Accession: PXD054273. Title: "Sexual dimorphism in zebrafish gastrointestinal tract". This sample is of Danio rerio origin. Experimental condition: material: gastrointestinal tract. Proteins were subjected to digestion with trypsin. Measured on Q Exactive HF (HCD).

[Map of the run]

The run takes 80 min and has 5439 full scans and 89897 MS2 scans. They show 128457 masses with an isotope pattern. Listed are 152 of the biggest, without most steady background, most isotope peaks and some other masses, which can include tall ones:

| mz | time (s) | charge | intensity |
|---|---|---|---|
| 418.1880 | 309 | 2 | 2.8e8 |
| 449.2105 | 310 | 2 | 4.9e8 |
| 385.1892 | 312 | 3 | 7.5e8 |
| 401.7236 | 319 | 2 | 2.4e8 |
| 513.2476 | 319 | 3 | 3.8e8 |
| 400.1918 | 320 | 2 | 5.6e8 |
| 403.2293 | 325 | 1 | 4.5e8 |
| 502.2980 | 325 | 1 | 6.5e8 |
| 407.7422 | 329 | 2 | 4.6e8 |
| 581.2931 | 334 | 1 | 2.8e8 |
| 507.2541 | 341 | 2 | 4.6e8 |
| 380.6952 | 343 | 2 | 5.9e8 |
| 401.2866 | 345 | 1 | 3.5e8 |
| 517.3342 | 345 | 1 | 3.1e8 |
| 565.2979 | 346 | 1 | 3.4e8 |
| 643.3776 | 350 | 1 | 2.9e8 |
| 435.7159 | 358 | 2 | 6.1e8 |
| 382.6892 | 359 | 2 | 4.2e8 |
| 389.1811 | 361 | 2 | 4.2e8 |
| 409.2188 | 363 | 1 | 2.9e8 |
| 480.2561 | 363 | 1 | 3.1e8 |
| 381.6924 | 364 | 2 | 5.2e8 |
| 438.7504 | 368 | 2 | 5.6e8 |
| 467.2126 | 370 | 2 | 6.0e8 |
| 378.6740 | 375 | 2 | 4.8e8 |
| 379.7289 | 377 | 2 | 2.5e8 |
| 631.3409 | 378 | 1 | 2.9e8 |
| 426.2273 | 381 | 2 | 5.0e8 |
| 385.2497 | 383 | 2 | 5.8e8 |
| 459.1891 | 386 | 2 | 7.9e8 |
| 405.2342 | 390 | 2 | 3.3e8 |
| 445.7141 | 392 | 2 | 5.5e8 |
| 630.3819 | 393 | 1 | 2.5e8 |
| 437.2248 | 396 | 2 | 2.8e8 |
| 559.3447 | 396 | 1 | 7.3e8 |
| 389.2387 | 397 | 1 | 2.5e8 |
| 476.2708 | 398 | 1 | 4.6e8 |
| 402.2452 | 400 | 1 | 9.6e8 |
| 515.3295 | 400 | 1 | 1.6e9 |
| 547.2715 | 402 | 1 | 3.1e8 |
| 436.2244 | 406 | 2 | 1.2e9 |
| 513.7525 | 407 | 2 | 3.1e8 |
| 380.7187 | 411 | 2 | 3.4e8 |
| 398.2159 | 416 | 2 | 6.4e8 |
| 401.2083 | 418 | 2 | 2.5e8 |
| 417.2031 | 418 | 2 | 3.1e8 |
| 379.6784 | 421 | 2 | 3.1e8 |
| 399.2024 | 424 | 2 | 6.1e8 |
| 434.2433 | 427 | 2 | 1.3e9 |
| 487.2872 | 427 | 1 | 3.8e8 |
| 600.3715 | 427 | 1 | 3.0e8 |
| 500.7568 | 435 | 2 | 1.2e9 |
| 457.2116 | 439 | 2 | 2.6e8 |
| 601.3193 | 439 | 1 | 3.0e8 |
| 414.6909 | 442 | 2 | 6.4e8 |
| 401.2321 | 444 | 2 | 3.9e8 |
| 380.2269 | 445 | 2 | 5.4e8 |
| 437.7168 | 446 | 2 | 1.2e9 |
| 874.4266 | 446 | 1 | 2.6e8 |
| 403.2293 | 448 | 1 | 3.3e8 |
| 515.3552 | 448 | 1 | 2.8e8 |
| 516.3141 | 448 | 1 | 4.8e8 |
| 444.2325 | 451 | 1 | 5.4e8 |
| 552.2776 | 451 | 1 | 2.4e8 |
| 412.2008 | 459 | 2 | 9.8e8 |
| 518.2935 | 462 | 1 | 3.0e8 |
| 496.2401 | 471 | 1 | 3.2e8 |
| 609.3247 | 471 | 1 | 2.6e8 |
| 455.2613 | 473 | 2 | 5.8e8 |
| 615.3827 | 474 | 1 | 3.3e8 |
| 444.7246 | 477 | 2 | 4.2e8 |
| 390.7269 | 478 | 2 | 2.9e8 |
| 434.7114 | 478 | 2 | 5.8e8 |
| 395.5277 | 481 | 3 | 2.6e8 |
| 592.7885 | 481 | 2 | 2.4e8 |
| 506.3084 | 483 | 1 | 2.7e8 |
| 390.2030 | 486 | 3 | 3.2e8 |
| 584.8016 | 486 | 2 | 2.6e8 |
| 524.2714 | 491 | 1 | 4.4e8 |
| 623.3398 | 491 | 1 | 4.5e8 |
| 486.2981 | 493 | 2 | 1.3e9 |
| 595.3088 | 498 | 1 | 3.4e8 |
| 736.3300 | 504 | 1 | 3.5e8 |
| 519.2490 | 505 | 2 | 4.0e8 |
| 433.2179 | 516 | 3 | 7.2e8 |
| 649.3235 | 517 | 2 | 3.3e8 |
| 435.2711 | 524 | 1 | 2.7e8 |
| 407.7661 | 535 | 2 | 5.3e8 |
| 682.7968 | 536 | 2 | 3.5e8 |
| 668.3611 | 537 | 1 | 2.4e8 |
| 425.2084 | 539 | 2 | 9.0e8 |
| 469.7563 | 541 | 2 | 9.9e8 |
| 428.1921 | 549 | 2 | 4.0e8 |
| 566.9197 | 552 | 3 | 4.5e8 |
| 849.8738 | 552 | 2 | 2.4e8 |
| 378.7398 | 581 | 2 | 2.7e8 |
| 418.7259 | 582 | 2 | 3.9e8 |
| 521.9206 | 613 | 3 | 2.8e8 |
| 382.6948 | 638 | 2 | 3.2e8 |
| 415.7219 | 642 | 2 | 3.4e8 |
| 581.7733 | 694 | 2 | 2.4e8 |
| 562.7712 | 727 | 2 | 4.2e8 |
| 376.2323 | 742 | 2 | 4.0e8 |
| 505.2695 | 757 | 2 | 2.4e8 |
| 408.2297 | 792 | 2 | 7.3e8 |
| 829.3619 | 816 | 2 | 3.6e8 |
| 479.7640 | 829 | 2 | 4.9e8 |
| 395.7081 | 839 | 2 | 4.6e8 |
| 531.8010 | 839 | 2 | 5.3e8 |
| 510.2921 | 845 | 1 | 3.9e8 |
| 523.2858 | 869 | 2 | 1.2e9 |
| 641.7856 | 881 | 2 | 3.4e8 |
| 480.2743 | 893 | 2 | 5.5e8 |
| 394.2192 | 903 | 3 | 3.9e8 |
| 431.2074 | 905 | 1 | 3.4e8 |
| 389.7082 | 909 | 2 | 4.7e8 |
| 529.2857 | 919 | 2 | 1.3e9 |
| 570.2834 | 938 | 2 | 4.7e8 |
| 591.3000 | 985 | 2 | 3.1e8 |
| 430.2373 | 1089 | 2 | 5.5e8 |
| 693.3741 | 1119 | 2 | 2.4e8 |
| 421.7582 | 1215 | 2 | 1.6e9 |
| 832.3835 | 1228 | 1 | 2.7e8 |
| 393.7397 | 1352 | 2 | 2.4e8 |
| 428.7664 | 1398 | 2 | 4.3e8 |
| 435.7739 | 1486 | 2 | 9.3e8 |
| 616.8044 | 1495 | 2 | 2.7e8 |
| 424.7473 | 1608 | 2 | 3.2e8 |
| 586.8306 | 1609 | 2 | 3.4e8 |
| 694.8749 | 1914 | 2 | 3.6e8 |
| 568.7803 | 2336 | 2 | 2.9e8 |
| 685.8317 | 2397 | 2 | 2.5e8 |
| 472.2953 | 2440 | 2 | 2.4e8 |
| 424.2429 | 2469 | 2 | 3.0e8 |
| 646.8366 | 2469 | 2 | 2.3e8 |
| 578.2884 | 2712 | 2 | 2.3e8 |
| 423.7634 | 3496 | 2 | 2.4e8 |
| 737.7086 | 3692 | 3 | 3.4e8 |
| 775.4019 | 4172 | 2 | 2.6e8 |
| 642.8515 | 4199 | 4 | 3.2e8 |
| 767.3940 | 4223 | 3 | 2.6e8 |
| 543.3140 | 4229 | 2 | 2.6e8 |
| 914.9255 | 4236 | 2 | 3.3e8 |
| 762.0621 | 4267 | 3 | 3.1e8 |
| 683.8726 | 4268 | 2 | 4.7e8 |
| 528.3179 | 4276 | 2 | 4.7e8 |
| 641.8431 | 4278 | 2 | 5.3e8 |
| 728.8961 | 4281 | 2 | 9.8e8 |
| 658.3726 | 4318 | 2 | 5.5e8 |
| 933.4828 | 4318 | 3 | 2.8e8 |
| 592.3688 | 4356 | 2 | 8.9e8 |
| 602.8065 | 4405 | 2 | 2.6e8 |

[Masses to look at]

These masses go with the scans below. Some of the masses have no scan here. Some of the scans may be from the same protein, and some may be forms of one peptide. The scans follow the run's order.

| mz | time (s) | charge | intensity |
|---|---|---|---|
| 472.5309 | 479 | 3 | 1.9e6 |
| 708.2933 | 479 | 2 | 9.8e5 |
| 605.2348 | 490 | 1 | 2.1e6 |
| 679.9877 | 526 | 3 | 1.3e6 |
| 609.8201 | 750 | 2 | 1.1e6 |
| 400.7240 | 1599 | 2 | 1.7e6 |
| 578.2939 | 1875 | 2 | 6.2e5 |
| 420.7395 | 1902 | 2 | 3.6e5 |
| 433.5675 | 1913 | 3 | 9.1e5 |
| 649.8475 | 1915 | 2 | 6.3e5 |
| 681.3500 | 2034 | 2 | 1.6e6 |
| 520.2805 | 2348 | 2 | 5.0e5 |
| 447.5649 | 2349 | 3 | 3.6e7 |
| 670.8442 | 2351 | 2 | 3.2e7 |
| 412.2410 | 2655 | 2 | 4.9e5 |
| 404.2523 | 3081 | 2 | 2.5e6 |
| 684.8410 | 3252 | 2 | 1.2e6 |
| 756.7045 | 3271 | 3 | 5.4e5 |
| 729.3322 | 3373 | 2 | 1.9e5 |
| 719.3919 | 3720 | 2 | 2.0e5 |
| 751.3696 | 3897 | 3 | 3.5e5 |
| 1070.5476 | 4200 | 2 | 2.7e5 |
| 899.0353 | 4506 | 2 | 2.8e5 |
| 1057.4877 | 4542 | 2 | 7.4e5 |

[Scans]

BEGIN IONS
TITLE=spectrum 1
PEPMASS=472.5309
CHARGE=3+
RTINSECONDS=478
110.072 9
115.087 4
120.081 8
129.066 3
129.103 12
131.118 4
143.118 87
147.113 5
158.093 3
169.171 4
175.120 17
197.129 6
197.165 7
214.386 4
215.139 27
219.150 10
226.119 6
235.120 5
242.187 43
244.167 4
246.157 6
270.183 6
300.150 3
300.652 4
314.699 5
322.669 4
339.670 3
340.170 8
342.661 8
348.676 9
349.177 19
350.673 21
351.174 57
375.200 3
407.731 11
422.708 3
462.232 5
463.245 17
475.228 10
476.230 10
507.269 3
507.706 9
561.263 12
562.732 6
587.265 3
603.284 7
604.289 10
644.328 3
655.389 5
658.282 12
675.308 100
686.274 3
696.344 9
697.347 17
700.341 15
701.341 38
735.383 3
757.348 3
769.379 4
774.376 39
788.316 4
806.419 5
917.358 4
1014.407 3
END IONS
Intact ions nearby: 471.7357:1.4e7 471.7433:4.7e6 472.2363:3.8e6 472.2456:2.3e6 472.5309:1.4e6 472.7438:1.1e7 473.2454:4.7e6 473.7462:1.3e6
Ion assignments:
175.120	y1
788.316	y7
917.358	y8
1014.407	y9
507.706	y9^2
158.093	y1-NH3
562.732	y10-H2O^2
110.072	imm H
Proposed peptide: LC(cam)QPEDC(cam)SGHGR - highly likely, 90%

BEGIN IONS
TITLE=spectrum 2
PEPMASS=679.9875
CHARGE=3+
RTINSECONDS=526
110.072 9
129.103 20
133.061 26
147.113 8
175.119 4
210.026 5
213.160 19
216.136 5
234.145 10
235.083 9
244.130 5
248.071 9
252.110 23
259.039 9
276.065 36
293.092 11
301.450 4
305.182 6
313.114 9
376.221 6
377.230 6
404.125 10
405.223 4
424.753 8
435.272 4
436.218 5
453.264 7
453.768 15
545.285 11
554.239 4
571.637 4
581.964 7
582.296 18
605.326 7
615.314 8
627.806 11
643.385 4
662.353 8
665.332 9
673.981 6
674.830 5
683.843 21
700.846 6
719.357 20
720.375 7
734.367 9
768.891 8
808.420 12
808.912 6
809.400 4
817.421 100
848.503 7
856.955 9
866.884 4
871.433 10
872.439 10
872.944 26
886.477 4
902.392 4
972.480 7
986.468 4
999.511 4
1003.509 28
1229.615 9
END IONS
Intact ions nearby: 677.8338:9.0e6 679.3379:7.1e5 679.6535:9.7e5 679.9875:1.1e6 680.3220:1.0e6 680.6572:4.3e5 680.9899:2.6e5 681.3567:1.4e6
Ion assignments:
147.113	y1
234.145	y2
305.182	y3
376.221	y4
605.326	y6
734.367	y7
871.433	y8
436.218	y8^2
972.480	y9
1229.615	y12
615.314	y12^2
683.843	y13^2
719.357	y14^2
768.891	y15^2
817.421	y16^2
545.285	y16^3
276.065	b2
404.125	b3
866.884	b16^2
129.103	y1-H2O
216.136	y2-H2O
244.130	y5-NH3^2
674.830	y13-H2O^2
808.420	y16-H2O^2
808.912	y16-NH3^2
872.439	y17-H2O^2
872.944	y17-NH3^2
248.071	a2
673.981	parent-NH3^3
405.223	int. PVAH
110.072	imm H
Proposed peptide: DC(cam)QPVAHGTVTHETQAASK with an M+1 precursor - almost certain, 99%

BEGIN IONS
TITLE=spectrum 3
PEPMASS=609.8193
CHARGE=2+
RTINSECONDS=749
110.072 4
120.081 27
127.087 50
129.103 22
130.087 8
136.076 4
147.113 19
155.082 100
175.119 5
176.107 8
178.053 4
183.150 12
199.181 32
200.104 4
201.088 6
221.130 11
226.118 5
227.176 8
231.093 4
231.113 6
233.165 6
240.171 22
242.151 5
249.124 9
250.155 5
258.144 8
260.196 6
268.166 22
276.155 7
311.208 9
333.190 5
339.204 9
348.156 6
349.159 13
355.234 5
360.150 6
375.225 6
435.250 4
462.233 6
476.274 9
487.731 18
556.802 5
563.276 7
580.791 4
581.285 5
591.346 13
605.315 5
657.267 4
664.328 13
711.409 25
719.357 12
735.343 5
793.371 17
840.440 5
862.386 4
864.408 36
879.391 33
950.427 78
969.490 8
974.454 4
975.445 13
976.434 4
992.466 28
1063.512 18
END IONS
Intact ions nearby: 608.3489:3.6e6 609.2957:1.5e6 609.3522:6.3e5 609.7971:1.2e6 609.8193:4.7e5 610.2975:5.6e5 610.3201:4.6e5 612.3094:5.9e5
Ion assignments:
175.119	y1
333.190	y3
462.233	y4
563.276	y5
664.328	y6
793.371	y7
864.408	y8
992.466	y9
227.176	b2
355.234	b3
974.454	y9-H2O
975.445	y9-NH3
487.731	y9-H2O^2
969.490	b9-H2O
199.181	a2
Proposed peptide: LIQAETTETGR - almost certain, 99%

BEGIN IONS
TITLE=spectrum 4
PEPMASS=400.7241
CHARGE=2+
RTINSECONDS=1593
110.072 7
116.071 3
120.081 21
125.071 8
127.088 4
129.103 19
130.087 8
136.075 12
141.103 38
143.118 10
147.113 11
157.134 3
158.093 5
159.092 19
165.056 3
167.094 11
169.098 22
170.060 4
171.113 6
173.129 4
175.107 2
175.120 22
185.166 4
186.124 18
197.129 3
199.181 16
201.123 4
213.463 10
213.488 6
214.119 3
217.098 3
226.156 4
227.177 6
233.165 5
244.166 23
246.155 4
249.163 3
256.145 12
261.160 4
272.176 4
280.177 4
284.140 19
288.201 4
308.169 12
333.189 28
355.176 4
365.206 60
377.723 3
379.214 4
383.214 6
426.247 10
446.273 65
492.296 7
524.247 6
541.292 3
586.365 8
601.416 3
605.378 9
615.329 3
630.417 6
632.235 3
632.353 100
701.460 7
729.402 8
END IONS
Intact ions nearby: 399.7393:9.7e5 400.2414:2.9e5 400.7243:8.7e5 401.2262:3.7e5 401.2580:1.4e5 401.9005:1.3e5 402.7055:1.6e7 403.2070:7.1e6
Ion assignments:
175.120	y1
246.155	y2
333.189	y3
446.273	y4
632.353	y5
729.402	y6
365.206	y6^2
169.098	b2
355.176	b3
158.093	y1-NH3
615.329	y5-NH3
308.169	y5-NH3^2
141.103	a2
173.129	int. LS-CO
201.123	int. LS
256.145	int. PW-CO
284.140	int. PW
159.092	imm W
Proposed peptide: APWLSAR - almost certain, 99%

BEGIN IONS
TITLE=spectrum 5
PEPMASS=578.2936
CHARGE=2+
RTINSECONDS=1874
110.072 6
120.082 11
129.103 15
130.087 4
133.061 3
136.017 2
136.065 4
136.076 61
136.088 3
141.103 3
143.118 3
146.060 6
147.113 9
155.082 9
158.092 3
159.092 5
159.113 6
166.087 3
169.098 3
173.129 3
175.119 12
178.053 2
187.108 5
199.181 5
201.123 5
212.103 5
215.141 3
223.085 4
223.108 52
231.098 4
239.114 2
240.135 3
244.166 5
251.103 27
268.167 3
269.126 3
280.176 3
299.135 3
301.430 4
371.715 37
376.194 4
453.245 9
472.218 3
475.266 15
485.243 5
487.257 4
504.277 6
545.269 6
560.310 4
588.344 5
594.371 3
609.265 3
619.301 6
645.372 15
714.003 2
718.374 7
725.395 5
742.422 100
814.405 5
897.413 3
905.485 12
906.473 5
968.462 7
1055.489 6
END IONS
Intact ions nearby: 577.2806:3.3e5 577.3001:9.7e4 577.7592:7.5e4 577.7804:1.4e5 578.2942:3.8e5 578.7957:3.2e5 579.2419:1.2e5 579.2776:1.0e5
Ion assignments:
175.119	y1
376.194	y3
475.266	y4
588.344	y5
645.372	y6
742.422	y7
371.715	y7^2
905.485	y8
453.245	y8^2
251.103	b2
158.092	y1-NH3
725.395	y7-NH3
223.108	a2
155.082	int. PG
159.113	int. VS-CO
169.098	int. VS-H2O
187.108	int. VS
268.167	int. PGI
136.076	imm Y
Proposed peptide: SYYPGIVSNR - almost certain, 99%

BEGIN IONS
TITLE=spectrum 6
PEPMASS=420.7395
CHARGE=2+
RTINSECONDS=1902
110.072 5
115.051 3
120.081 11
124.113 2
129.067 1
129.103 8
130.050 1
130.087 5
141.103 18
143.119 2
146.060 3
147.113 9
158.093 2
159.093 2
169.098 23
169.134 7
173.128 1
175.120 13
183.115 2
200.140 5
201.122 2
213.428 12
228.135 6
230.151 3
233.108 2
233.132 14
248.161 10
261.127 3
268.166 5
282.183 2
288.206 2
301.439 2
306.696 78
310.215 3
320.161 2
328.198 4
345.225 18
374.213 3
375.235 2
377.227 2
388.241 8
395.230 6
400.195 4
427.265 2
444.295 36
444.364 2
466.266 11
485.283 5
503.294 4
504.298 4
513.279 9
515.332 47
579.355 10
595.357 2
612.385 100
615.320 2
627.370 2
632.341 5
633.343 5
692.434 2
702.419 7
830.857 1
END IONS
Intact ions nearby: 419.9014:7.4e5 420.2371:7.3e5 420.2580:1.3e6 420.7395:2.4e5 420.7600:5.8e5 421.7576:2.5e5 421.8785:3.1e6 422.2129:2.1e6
Ion assignments:
147.113	y1
248.161	y2
395.230	y3
466.266	y4
579.355	y5
692.434	y6
261.127	b2
374.213	b3
129.103	y1-H2O
130.087	y1-NH3
230.151	y2-H2O
310.215	b3-CH4SO
233.132	a2
388.241	parent-CH4SO^2
120.081	imm F
Proposed peptide: M(ox)LIAFTK with an M+1 precursor - highly likely, 95%

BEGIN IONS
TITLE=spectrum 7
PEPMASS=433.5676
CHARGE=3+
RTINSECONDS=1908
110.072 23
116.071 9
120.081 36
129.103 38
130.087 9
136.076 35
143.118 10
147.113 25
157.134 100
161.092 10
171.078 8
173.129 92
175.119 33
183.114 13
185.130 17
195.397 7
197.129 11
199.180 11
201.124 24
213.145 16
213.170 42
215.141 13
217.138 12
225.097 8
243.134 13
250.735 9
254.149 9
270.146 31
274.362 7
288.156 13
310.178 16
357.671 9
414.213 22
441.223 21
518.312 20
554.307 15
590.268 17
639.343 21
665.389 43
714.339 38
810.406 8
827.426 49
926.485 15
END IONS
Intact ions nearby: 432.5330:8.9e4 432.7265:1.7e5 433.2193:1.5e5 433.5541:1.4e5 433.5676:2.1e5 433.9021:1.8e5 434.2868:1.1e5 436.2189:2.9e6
Ion assignments:
175.119	y1
441.223	y3
554.307	y4
714.339	y5
357.671	y5^2
827.426	y6
414.213	y6^2
926.485	y7
185.130	b2
810.406	y6-NH3
254.149	b3-H2O
157.134	a2
270.146	int. STV-H2O
288.156	int. STV
110.072	imm H
Proposed peptide: AISTVLC(cam)IHER - almost certain, 99%

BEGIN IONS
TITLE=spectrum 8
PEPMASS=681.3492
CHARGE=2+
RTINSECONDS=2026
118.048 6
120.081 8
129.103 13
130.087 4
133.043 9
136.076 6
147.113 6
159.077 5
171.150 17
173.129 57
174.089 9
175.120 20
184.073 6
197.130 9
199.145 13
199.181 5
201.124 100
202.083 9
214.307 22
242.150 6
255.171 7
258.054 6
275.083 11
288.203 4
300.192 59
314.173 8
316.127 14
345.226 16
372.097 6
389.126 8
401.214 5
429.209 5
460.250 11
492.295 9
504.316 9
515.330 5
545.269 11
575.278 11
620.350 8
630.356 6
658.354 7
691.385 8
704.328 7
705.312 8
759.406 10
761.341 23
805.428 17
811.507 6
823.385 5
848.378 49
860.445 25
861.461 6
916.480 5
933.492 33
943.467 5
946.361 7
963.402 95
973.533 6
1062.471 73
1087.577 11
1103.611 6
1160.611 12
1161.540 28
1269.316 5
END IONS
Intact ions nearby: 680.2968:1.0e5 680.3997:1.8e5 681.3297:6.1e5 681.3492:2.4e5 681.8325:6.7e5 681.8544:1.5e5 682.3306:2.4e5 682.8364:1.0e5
Ion assignments:
175.120	y1
288.203	y2
345.226	y3
492.295	y4
620.350	y5
691.385	y6
805.428	y7
933.492	y8
1103.611	y10
1160.611	y11
202.083	b2
316.127	b4
429.209	b5
916.480	y8-NH3
184.073	b2-H2O
174.089	a2
401.214	a5
120.081	imm F
Proposed peptide: NSGGIQNAQFGIR - almost certain, 99%
Another precursor seems to contribute: SLVVDSGEDDLGR (2+, m/z 681.33): b2 201.124, b3 300.192, y4 460.250, y5 575.278, y7 761.341, y8 848.378, y9 963.402, y10 1062.471, y11 1161.540

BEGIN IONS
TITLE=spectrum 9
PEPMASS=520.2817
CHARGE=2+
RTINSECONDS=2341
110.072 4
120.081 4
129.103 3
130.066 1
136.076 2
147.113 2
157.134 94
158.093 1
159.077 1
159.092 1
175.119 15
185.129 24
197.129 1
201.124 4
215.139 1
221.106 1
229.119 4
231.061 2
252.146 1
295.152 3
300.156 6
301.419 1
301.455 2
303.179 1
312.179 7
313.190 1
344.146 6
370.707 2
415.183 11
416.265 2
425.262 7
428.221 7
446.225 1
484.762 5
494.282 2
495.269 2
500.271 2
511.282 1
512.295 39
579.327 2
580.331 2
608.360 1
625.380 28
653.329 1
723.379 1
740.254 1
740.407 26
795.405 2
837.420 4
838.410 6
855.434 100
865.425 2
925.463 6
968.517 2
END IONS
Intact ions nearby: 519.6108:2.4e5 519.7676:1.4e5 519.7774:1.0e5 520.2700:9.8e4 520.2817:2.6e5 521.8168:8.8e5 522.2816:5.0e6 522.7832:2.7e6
Ion assignments:
175.119	y1
312.179	y2
425.262	y3
512.295	y4
625.380	y5
313.190	y5^2
740.407	y6
370.707	y6^2
855.434	y7
428.221	y7^2
968.517	y8
484.762	y8^2
185.129	b2
300.156	b3
415.183	b4
158.093	y1-NH3
295.152	y2-NH3
494.282	y4-H2O
495.269	y4-NH3
723.379	y6-NH3
837.420	y7-H2O
838.410	y7-NH3
157.134	a2
511.282	parent-H2O^2
201.124	int. IS
229.119	int. ID
231.061	int. DD
344.146	int. IDD
110.072	imm H
Proposed peptide: AIDDISLHR - almost certain, 99%

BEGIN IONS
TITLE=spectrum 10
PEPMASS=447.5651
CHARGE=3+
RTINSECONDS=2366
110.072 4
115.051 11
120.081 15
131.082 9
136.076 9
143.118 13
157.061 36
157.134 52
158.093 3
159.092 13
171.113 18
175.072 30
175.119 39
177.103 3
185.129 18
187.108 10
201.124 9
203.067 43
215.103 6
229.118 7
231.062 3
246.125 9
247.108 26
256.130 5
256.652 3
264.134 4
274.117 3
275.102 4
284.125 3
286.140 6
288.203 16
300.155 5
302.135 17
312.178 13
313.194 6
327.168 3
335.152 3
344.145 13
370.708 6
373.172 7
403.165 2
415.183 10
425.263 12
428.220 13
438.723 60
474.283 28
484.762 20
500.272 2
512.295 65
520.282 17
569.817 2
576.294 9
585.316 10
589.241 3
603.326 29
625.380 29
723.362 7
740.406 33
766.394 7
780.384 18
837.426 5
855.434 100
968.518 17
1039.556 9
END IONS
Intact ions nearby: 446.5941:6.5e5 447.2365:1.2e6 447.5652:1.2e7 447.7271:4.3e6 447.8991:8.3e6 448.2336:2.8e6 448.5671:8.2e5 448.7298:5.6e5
Relative to scan 9, this peptide measures about 301.12 Da heavier. The two peak together, so the shorter may have broken off the longer in the ion source. Recurring here: that scan's y5, y5^2, y6, y6^2, y7, y7^2, y8 and y8^2.
Ion assignments:
175.119	y1
312.178	y2
425.263	y3
512.295	y4
256.652	y4^2
625.380	y5
313.194	y5^2
740.406	y6
370.708	y6^2
855.434	y7
428.220	y7^2
968.518	y8
484.762	y8^2
1039.556	y9
520.282	y9^2
569.817	y10^2
203.067	b2
302.135	b3
373.172	b4
158.093	y1-NH3
837.426	y7-H2O
284.125	b3-H2O
175.072	a2
143.118	int. VA-CO
157.134	int. AI-CO
171.113	int. VA
185.129	int. AI
187.108	int. DV-CO
201.124	int. IS
215.103	int. DV
229.118	int. ID
231.062	int. DD
286.140	int. DVA
300.155	int. AID
344.145	int. IDD
415.183	int. AIDD
110.072	imm H
Proposed peptide: SDVAIDDISLHR - almost certain, 99%

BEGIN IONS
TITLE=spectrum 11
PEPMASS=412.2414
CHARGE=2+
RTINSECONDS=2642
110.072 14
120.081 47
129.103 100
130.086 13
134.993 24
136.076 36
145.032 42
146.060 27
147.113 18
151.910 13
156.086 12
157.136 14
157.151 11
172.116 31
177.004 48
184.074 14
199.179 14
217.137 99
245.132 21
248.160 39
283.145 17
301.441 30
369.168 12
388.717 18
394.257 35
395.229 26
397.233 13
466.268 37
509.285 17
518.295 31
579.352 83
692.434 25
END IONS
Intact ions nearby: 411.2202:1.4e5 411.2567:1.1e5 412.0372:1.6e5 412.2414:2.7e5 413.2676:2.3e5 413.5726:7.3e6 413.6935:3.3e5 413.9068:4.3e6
Ion assignments:
147.113	y1
248.160	y2
395.229	y3
466.268	y4
579.352	y5
692.434	y6
245.132	b2
129.103	y1-H2O
130.086	y1-NH3
217.137	a2
120.081	imm F
Proposed peptide: MLIAFTK - almost certain, 99%

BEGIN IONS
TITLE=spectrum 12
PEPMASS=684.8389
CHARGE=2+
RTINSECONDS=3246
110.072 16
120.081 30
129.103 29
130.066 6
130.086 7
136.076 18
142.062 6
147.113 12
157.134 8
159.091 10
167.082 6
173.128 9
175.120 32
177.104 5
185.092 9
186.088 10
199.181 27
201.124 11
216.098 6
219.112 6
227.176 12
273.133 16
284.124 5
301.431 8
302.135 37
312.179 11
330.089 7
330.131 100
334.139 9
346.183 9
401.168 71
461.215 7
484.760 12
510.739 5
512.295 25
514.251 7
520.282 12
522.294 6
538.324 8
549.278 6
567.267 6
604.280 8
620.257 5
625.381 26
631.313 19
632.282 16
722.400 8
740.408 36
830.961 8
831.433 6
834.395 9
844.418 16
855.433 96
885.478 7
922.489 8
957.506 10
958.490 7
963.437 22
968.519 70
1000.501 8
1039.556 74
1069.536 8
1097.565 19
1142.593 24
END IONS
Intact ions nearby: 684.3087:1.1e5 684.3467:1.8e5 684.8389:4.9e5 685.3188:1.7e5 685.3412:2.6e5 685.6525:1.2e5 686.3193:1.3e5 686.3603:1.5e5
Against scan 10, the neutral mass is about 27.99 Da heavier. The peaks in common include scan 10's y4, y5, y6, y7, y8, y8^2, y9 and y9^2. Moved by the same mass: that scan's b3 to 330.131, b4 to 401.168.
Ion assignments:
175.120	y1
312.179	y2
512.295	y4
625.381	y5
740.408	y6
855.433	y7
968.519	y8
484.760	y8^2
1039.556	y9
520.282	y9^2
330.131	b3
401.168	b4
514.251	b5
722.400	y6-H2O
302.135	a3
173.128	int. IS-CO
201.124	int. IS
110.072	imm H
Proposed peptide: (fo)-SDVAIDDISLHR - highly likely, 85%

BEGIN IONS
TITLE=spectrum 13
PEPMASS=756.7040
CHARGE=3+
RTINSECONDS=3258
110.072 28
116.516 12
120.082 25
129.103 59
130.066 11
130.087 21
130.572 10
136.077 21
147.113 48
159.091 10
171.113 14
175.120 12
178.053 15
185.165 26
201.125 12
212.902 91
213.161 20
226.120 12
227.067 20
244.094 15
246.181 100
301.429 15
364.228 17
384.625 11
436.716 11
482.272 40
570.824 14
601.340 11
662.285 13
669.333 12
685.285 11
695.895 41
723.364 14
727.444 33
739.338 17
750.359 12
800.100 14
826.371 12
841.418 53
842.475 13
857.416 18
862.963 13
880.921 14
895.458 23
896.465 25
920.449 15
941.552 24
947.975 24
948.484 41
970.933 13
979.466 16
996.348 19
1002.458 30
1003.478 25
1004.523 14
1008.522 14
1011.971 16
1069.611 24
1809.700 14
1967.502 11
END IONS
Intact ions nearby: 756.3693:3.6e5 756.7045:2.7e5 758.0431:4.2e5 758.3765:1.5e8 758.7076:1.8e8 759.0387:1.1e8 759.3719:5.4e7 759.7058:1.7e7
Ion assignments:
147.113	y1
246.181	y2
727.444	y6
364.228	y6^2
842.475	y7
941.552	y8
1069.611	y9
570.824	y10^2
695.895	y12^2
129.103	y1-H2O
130.087	y1-NH3
227.067	b2-H2O
1002.458	b17-H2O^2
750.359	parent-H2O^3
482.272	int. DLRP
110.072	imm H
159.091	imm W
Proposed peptide: EDQGNM(ox)WHLAQVDLRPDVK with an M+1 precursor - more likely than not, 80%; else EDQGNMW(ox)HLAQVDLRPDVK with an M+1 precursor - less likely, 15%

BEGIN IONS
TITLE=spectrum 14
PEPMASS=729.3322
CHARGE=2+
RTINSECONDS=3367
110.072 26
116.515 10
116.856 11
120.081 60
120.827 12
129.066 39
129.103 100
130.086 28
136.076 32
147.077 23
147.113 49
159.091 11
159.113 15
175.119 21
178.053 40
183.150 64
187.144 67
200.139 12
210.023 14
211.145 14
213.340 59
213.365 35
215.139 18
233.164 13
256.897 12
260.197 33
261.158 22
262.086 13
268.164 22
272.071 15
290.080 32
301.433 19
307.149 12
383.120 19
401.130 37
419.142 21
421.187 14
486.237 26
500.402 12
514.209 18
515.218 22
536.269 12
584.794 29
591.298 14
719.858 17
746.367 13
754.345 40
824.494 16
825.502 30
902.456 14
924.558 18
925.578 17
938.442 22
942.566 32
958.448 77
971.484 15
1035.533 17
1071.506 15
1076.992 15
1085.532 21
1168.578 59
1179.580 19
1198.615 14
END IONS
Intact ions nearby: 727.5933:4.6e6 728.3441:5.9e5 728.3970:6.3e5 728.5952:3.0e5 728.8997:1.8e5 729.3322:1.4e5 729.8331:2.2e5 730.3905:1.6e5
Ion assignments:
147.113	y1
307.149	y2
421.187	y3
591.298	y5
754.345	y6
958.448	y8
536.269	y9^2
1168.578	y10
584.794	y10^2
290.080	b2
129.103	y1-H2O
130.086	y1-NH3
272.071	b2-H2O
262.086	a2
268.164	int. PIG
120.081	imm F
136.076	imm Y
Proposed peptide: EC(cam)PIGFYGLNC(cam)K - almost certain, 99%

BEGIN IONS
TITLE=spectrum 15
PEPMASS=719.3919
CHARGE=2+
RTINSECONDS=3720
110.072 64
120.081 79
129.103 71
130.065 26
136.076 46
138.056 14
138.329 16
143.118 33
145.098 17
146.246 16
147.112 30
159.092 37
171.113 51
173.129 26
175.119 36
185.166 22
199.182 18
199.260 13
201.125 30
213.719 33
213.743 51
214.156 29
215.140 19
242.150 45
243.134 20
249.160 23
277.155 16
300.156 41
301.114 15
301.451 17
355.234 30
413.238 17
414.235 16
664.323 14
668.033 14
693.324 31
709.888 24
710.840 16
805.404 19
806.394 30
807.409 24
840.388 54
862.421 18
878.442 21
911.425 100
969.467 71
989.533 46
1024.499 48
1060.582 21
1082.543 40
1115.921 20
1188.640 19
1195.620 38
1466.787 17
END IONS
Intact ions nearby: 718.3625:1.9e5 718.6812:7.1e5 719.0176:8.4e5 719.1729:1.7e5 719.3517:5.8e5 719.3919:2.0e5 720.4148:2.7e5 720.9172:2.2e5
Ion assignments:
175.119	y1
693.324	y6
806.394	y7
969.467	y8
1082.543	y9
1195.620	y10
242.150	b2
355.234	b3
214.156	a2
709.888	parent-H2O^2
136.076	imm Y
Proposed peptide: QLLLYLTSNSER with an M+1 precursor - almost certain, 99%

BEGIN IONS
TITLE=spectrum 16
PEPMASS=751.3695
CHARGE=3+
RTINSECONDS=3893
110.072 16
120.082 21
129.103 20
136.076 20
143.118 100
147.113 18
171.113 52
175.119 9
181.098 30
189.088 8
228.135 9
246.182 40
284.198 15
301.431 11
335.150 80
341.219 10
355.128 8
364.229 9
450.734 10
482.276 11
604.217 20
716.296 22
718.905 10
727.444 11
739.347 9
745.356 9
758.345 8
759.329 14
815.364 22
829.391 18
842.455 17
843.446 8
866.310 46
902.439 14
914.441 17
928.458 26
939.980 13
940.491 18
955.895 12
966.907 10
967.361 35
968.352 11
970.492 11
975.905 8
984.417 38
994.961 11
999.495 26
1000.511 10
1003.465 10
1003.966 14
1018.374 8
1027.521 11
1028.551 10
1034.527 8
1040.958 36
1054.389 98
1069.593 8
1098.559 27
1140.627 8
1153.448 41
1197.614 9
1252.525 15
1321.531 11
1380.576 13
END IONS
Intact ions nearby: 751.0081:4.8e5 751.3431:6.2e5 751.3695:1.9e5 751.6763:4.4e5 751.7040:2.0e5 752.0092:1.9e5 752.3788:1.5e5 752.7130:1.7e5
Ion assignments:
147.113	y1
246.182	y2
727.444	y6
364.229	y6^2
1069.593	y9
1140.627	y10
939.980	y16^2
1003.465	b17^2
129.103	y1-H2O
355.128	b3-H2O
994.961	b17-NH3^2
745.356	parent-NH3^3
110.072	imm H
1003.966	b17^2 isotope
Proposed peptide: EDQGNMWHLAQVDLRPDVK with an M+1 precursor - more likely than not, 70%

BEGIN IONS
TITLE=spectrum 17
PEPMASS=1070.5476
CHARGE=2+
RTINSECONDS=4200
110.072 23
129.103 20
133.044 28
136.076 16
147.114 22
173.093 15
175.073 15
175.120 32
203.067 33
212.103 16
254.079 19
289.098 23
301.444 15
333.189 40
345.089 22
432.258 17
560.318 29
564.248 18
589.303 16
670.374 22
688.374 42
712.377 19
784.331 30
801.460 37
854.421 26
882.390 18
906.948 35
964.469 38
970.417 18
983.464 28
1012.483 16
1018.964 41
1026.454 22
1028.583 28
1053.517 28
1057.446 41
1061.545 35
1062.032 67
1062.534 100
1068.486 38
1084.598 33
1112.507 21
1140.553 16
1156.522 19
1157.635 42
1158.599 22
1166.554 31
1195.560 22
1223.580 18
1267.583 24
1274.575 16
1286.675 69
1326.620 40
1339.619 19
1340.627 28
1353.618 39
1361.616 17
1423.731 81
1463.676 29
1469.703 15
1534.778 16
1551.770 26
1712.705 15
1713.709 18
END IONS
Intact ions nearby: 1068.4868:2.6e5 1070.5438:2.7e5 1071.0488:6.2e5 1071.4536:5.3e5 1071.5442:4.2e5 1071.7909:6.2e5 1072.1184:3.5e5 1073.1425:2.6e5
Ion assignments:
175.120	y1
333.189	y3
432.258	y4
560.318	y5
688.374	y6
801.460	y7
1028.583	y9
1157.635	y10
1286.675	y11
1423.731	y12
712.377	y12^2
906.948	y15^2
964.469	y16^2
589.303	b5
854.421	b7
983.464	b8
1112.507	b9
1339.619	b11
670.374	y6-H2O
1534.778	y13-NH3
1061.545	parent-H2O^2
1062.032	parent-NH3^2
110.072	imm H
1062.534	parent-NH3^2 isotope
1340.627	b11 isotope
Proposed peptide: LVDNFQHEENLLQQVASR - almost certain, 99%

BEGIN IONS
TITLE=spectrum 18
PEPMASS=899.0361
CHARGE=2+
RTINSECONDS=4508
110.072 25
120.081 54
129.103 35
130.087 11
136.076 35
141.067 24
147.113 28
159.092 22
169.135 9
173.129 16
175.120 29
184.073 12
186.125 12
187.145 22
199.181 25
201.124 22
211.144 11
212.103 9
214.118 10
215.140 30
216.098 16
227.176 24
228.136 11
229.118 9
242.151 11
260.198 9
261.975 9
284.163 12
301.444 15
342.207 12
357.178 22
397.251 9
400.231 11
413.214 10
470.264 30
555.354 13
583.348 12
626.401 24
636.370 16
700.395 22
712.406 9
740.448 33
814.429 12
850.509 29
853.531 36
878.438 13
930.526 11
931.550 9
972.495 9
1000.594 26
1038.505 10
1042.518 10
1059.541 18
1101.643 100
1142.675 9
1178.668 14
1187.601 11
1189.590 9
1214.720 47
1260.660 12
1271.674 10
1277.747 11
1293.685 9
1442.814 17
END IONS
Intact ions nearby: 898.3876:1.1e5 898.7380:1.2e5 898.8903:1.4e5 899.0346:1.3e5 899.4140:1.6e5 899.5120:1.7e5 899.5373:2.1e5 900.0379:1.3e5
Ion assignments:
175.120	y1
626.401	y5
740.448	y6
853.531	y7
1000.594	y8
1101.643	y9
1214.720	y10
227.176	b2
470.264	b4
583.348	b5
199.181	a2
555.354	a5
357.178	int. LQD
120.081	imm F
Proposed peptide: LLQDLITFINPQLLR - almost certain, 99%

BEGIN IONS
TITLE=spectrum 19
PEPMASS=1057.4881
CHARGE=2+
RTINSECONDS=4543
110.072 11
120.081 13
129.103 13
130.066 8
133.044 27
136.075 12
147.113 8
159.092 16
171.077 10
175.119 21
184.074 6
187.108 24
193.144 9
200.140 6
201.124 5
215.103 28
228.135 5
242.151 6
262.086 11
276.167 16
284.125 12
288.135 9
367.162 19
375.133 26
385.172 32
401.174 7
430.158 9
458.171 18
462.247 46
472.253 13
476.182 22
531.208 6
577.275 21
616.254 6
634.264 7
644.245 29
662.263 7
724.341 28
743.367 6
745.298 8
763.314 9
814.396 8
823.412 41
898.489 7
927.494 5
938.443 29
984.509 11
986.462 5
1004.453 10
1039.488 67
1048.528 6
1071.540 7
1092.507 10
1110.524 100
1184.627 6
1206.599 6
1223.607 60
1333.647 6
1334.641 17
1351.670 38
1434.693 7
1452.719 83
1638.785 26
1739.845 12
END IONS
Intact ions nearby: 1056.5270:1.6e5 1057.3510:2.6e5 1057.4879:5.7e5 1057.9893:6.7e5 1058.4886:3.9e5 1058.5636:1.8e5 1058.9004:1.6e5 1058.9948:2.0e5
Ion assignments:
175.119	y1
276.167	y2
462.247	y3
577.275	y4
724.341	y5
823.412	y6
938.443	y7
1039.488	y8
1110.524	y9
1223.607	y10
1351.670	y11
1452.719	y12
1638.785	y13
1739.845	y14
215.103	b2
375.133	b3
476.182	b4
662.263	b5
763.314	b6
1004.453	b8
1092.507	y9-H2O
1333.647	y11-H2O
1334.641	y11-NH3
1434.693	y12-H2O
458.171	b4-H2O
644.245	b5-H2O
745.298	b6-H2O
187.108	a2
634.264	a5
242.151	int. QL
262.086	int. C(cam)T
288.135	int. TW
120.081	imm F
133.044	imm C(cam)
159.092	imm W
Proposed peptide: DVC(cam)TWTQLATDVFDWTR - almost certain, 99%

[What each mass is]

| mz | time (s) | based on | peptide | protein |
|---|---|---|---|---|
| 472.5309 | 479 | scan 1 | LC(cam)QPEDC(cam)SGHGR | nagpa |
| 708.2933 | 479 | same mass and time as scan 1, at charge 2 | LC(cam)QPEDC(cam)SGHGR | nagpa |
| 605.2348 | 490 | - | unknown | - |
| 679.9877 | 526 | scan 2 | DC(cam)QPVAHGTVTHETQAASK with an M+1 precursor | nagpa |
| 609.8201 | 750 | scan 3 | LIQAETTETGR | abcc3 |
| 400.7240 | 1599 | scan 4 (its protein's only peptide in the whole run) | APWLSAR | ccl34b.9 (rests on one peptide) |
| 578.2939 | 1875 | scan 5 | SYYPGIVSNR | abcc3 |
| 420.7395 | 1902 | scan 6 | M(ox)LIAFTK with an M+1 precursor | abcc3 |
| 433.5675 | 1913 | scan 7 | AISTVLC(cam)IHER | nagpa |
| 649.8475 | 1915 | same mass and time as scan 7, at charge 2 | AISTVLC(cam)IHER | nagpa |
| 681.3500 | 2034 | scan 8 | NSGGIQNAQFGIR | nagpa |
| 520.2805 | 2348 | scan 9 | AIDDISLHR | wu:fb63a08 |
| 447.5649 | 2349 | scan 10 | SDVAIDDISLHR | wu:fb63a08 |
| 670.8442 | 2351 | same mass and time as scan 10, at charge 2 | SDVAIDDISLHR | wu:fb63a08 |
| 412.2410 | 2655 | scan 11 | MLIAFTK | abcc3 |
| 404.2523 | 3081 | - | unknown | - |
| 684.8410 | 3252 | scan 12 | (fo)-SDVAIDDISLHR | wu:fb63a08 |
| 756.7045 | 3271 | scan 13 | EDQGNM(ox)WHLAQVDLRPDVK with an M+1 precursor (site uncertain) | wu:fb63a08 |
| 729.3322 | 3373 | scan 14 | EC(cam)PIGFYGLNC(cam)K | nagpa |
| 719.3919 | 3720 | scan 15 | QLLLYLTSNSER with an M+1 precursor | trip12 |
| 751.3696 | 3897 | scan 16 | EDQGNMWHLAQVDLRPDVK with an M+1 precursor (uncertain) | wu:fb63a08, if the peptide is right |
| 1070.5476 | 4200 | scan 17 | LVDNFQHEENLLQQVASR | trip12 |
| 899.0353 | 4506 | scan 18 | LLQDLITFINPQLLR | abcc3 |
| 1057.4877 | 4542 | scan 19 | DVC(cam)TWTQLATDVFDWTR | wu:fb63a08 |

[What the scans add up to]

- Scans 1, 2, 7, 8 and 14: 5 peptides of N-acetylglucosamine-1-phosphodiester alpha-N-acetylglucosaminidase (nagpa, F1QSF9). These scans cover residues 74-92, 189-201, 345-367 and 461-472 of its 605 residues.
- Scans 3, 5, 6, 11 and 18: 4 peptides of ATP-binding cassette sub-family C member 3 isoform X1 (abcc3, A0A8M3AXY3). These scans cover residues 332-353, 955-965 and 1197-1206 of its 1540 residues.
- Scans 9, 10, 12, 13 and 19: 4 peptides of MAM and LDL-receptor class A domain-containing protein 1 isoform X1 (wu:fb63a08, A0AC58HW96). These scans cover residues 1398-1409, 1757-1775 and 1851-1867 of its 3024 residues. Scan 16 may belong here too.
- Scans 15 and 17: 2 peptides of E3 ubiquitin-protein ligase TRIP12 (trip12, F1RCR6). These scans cover residues 669-686 and 1205-1216 of its 2026 residues.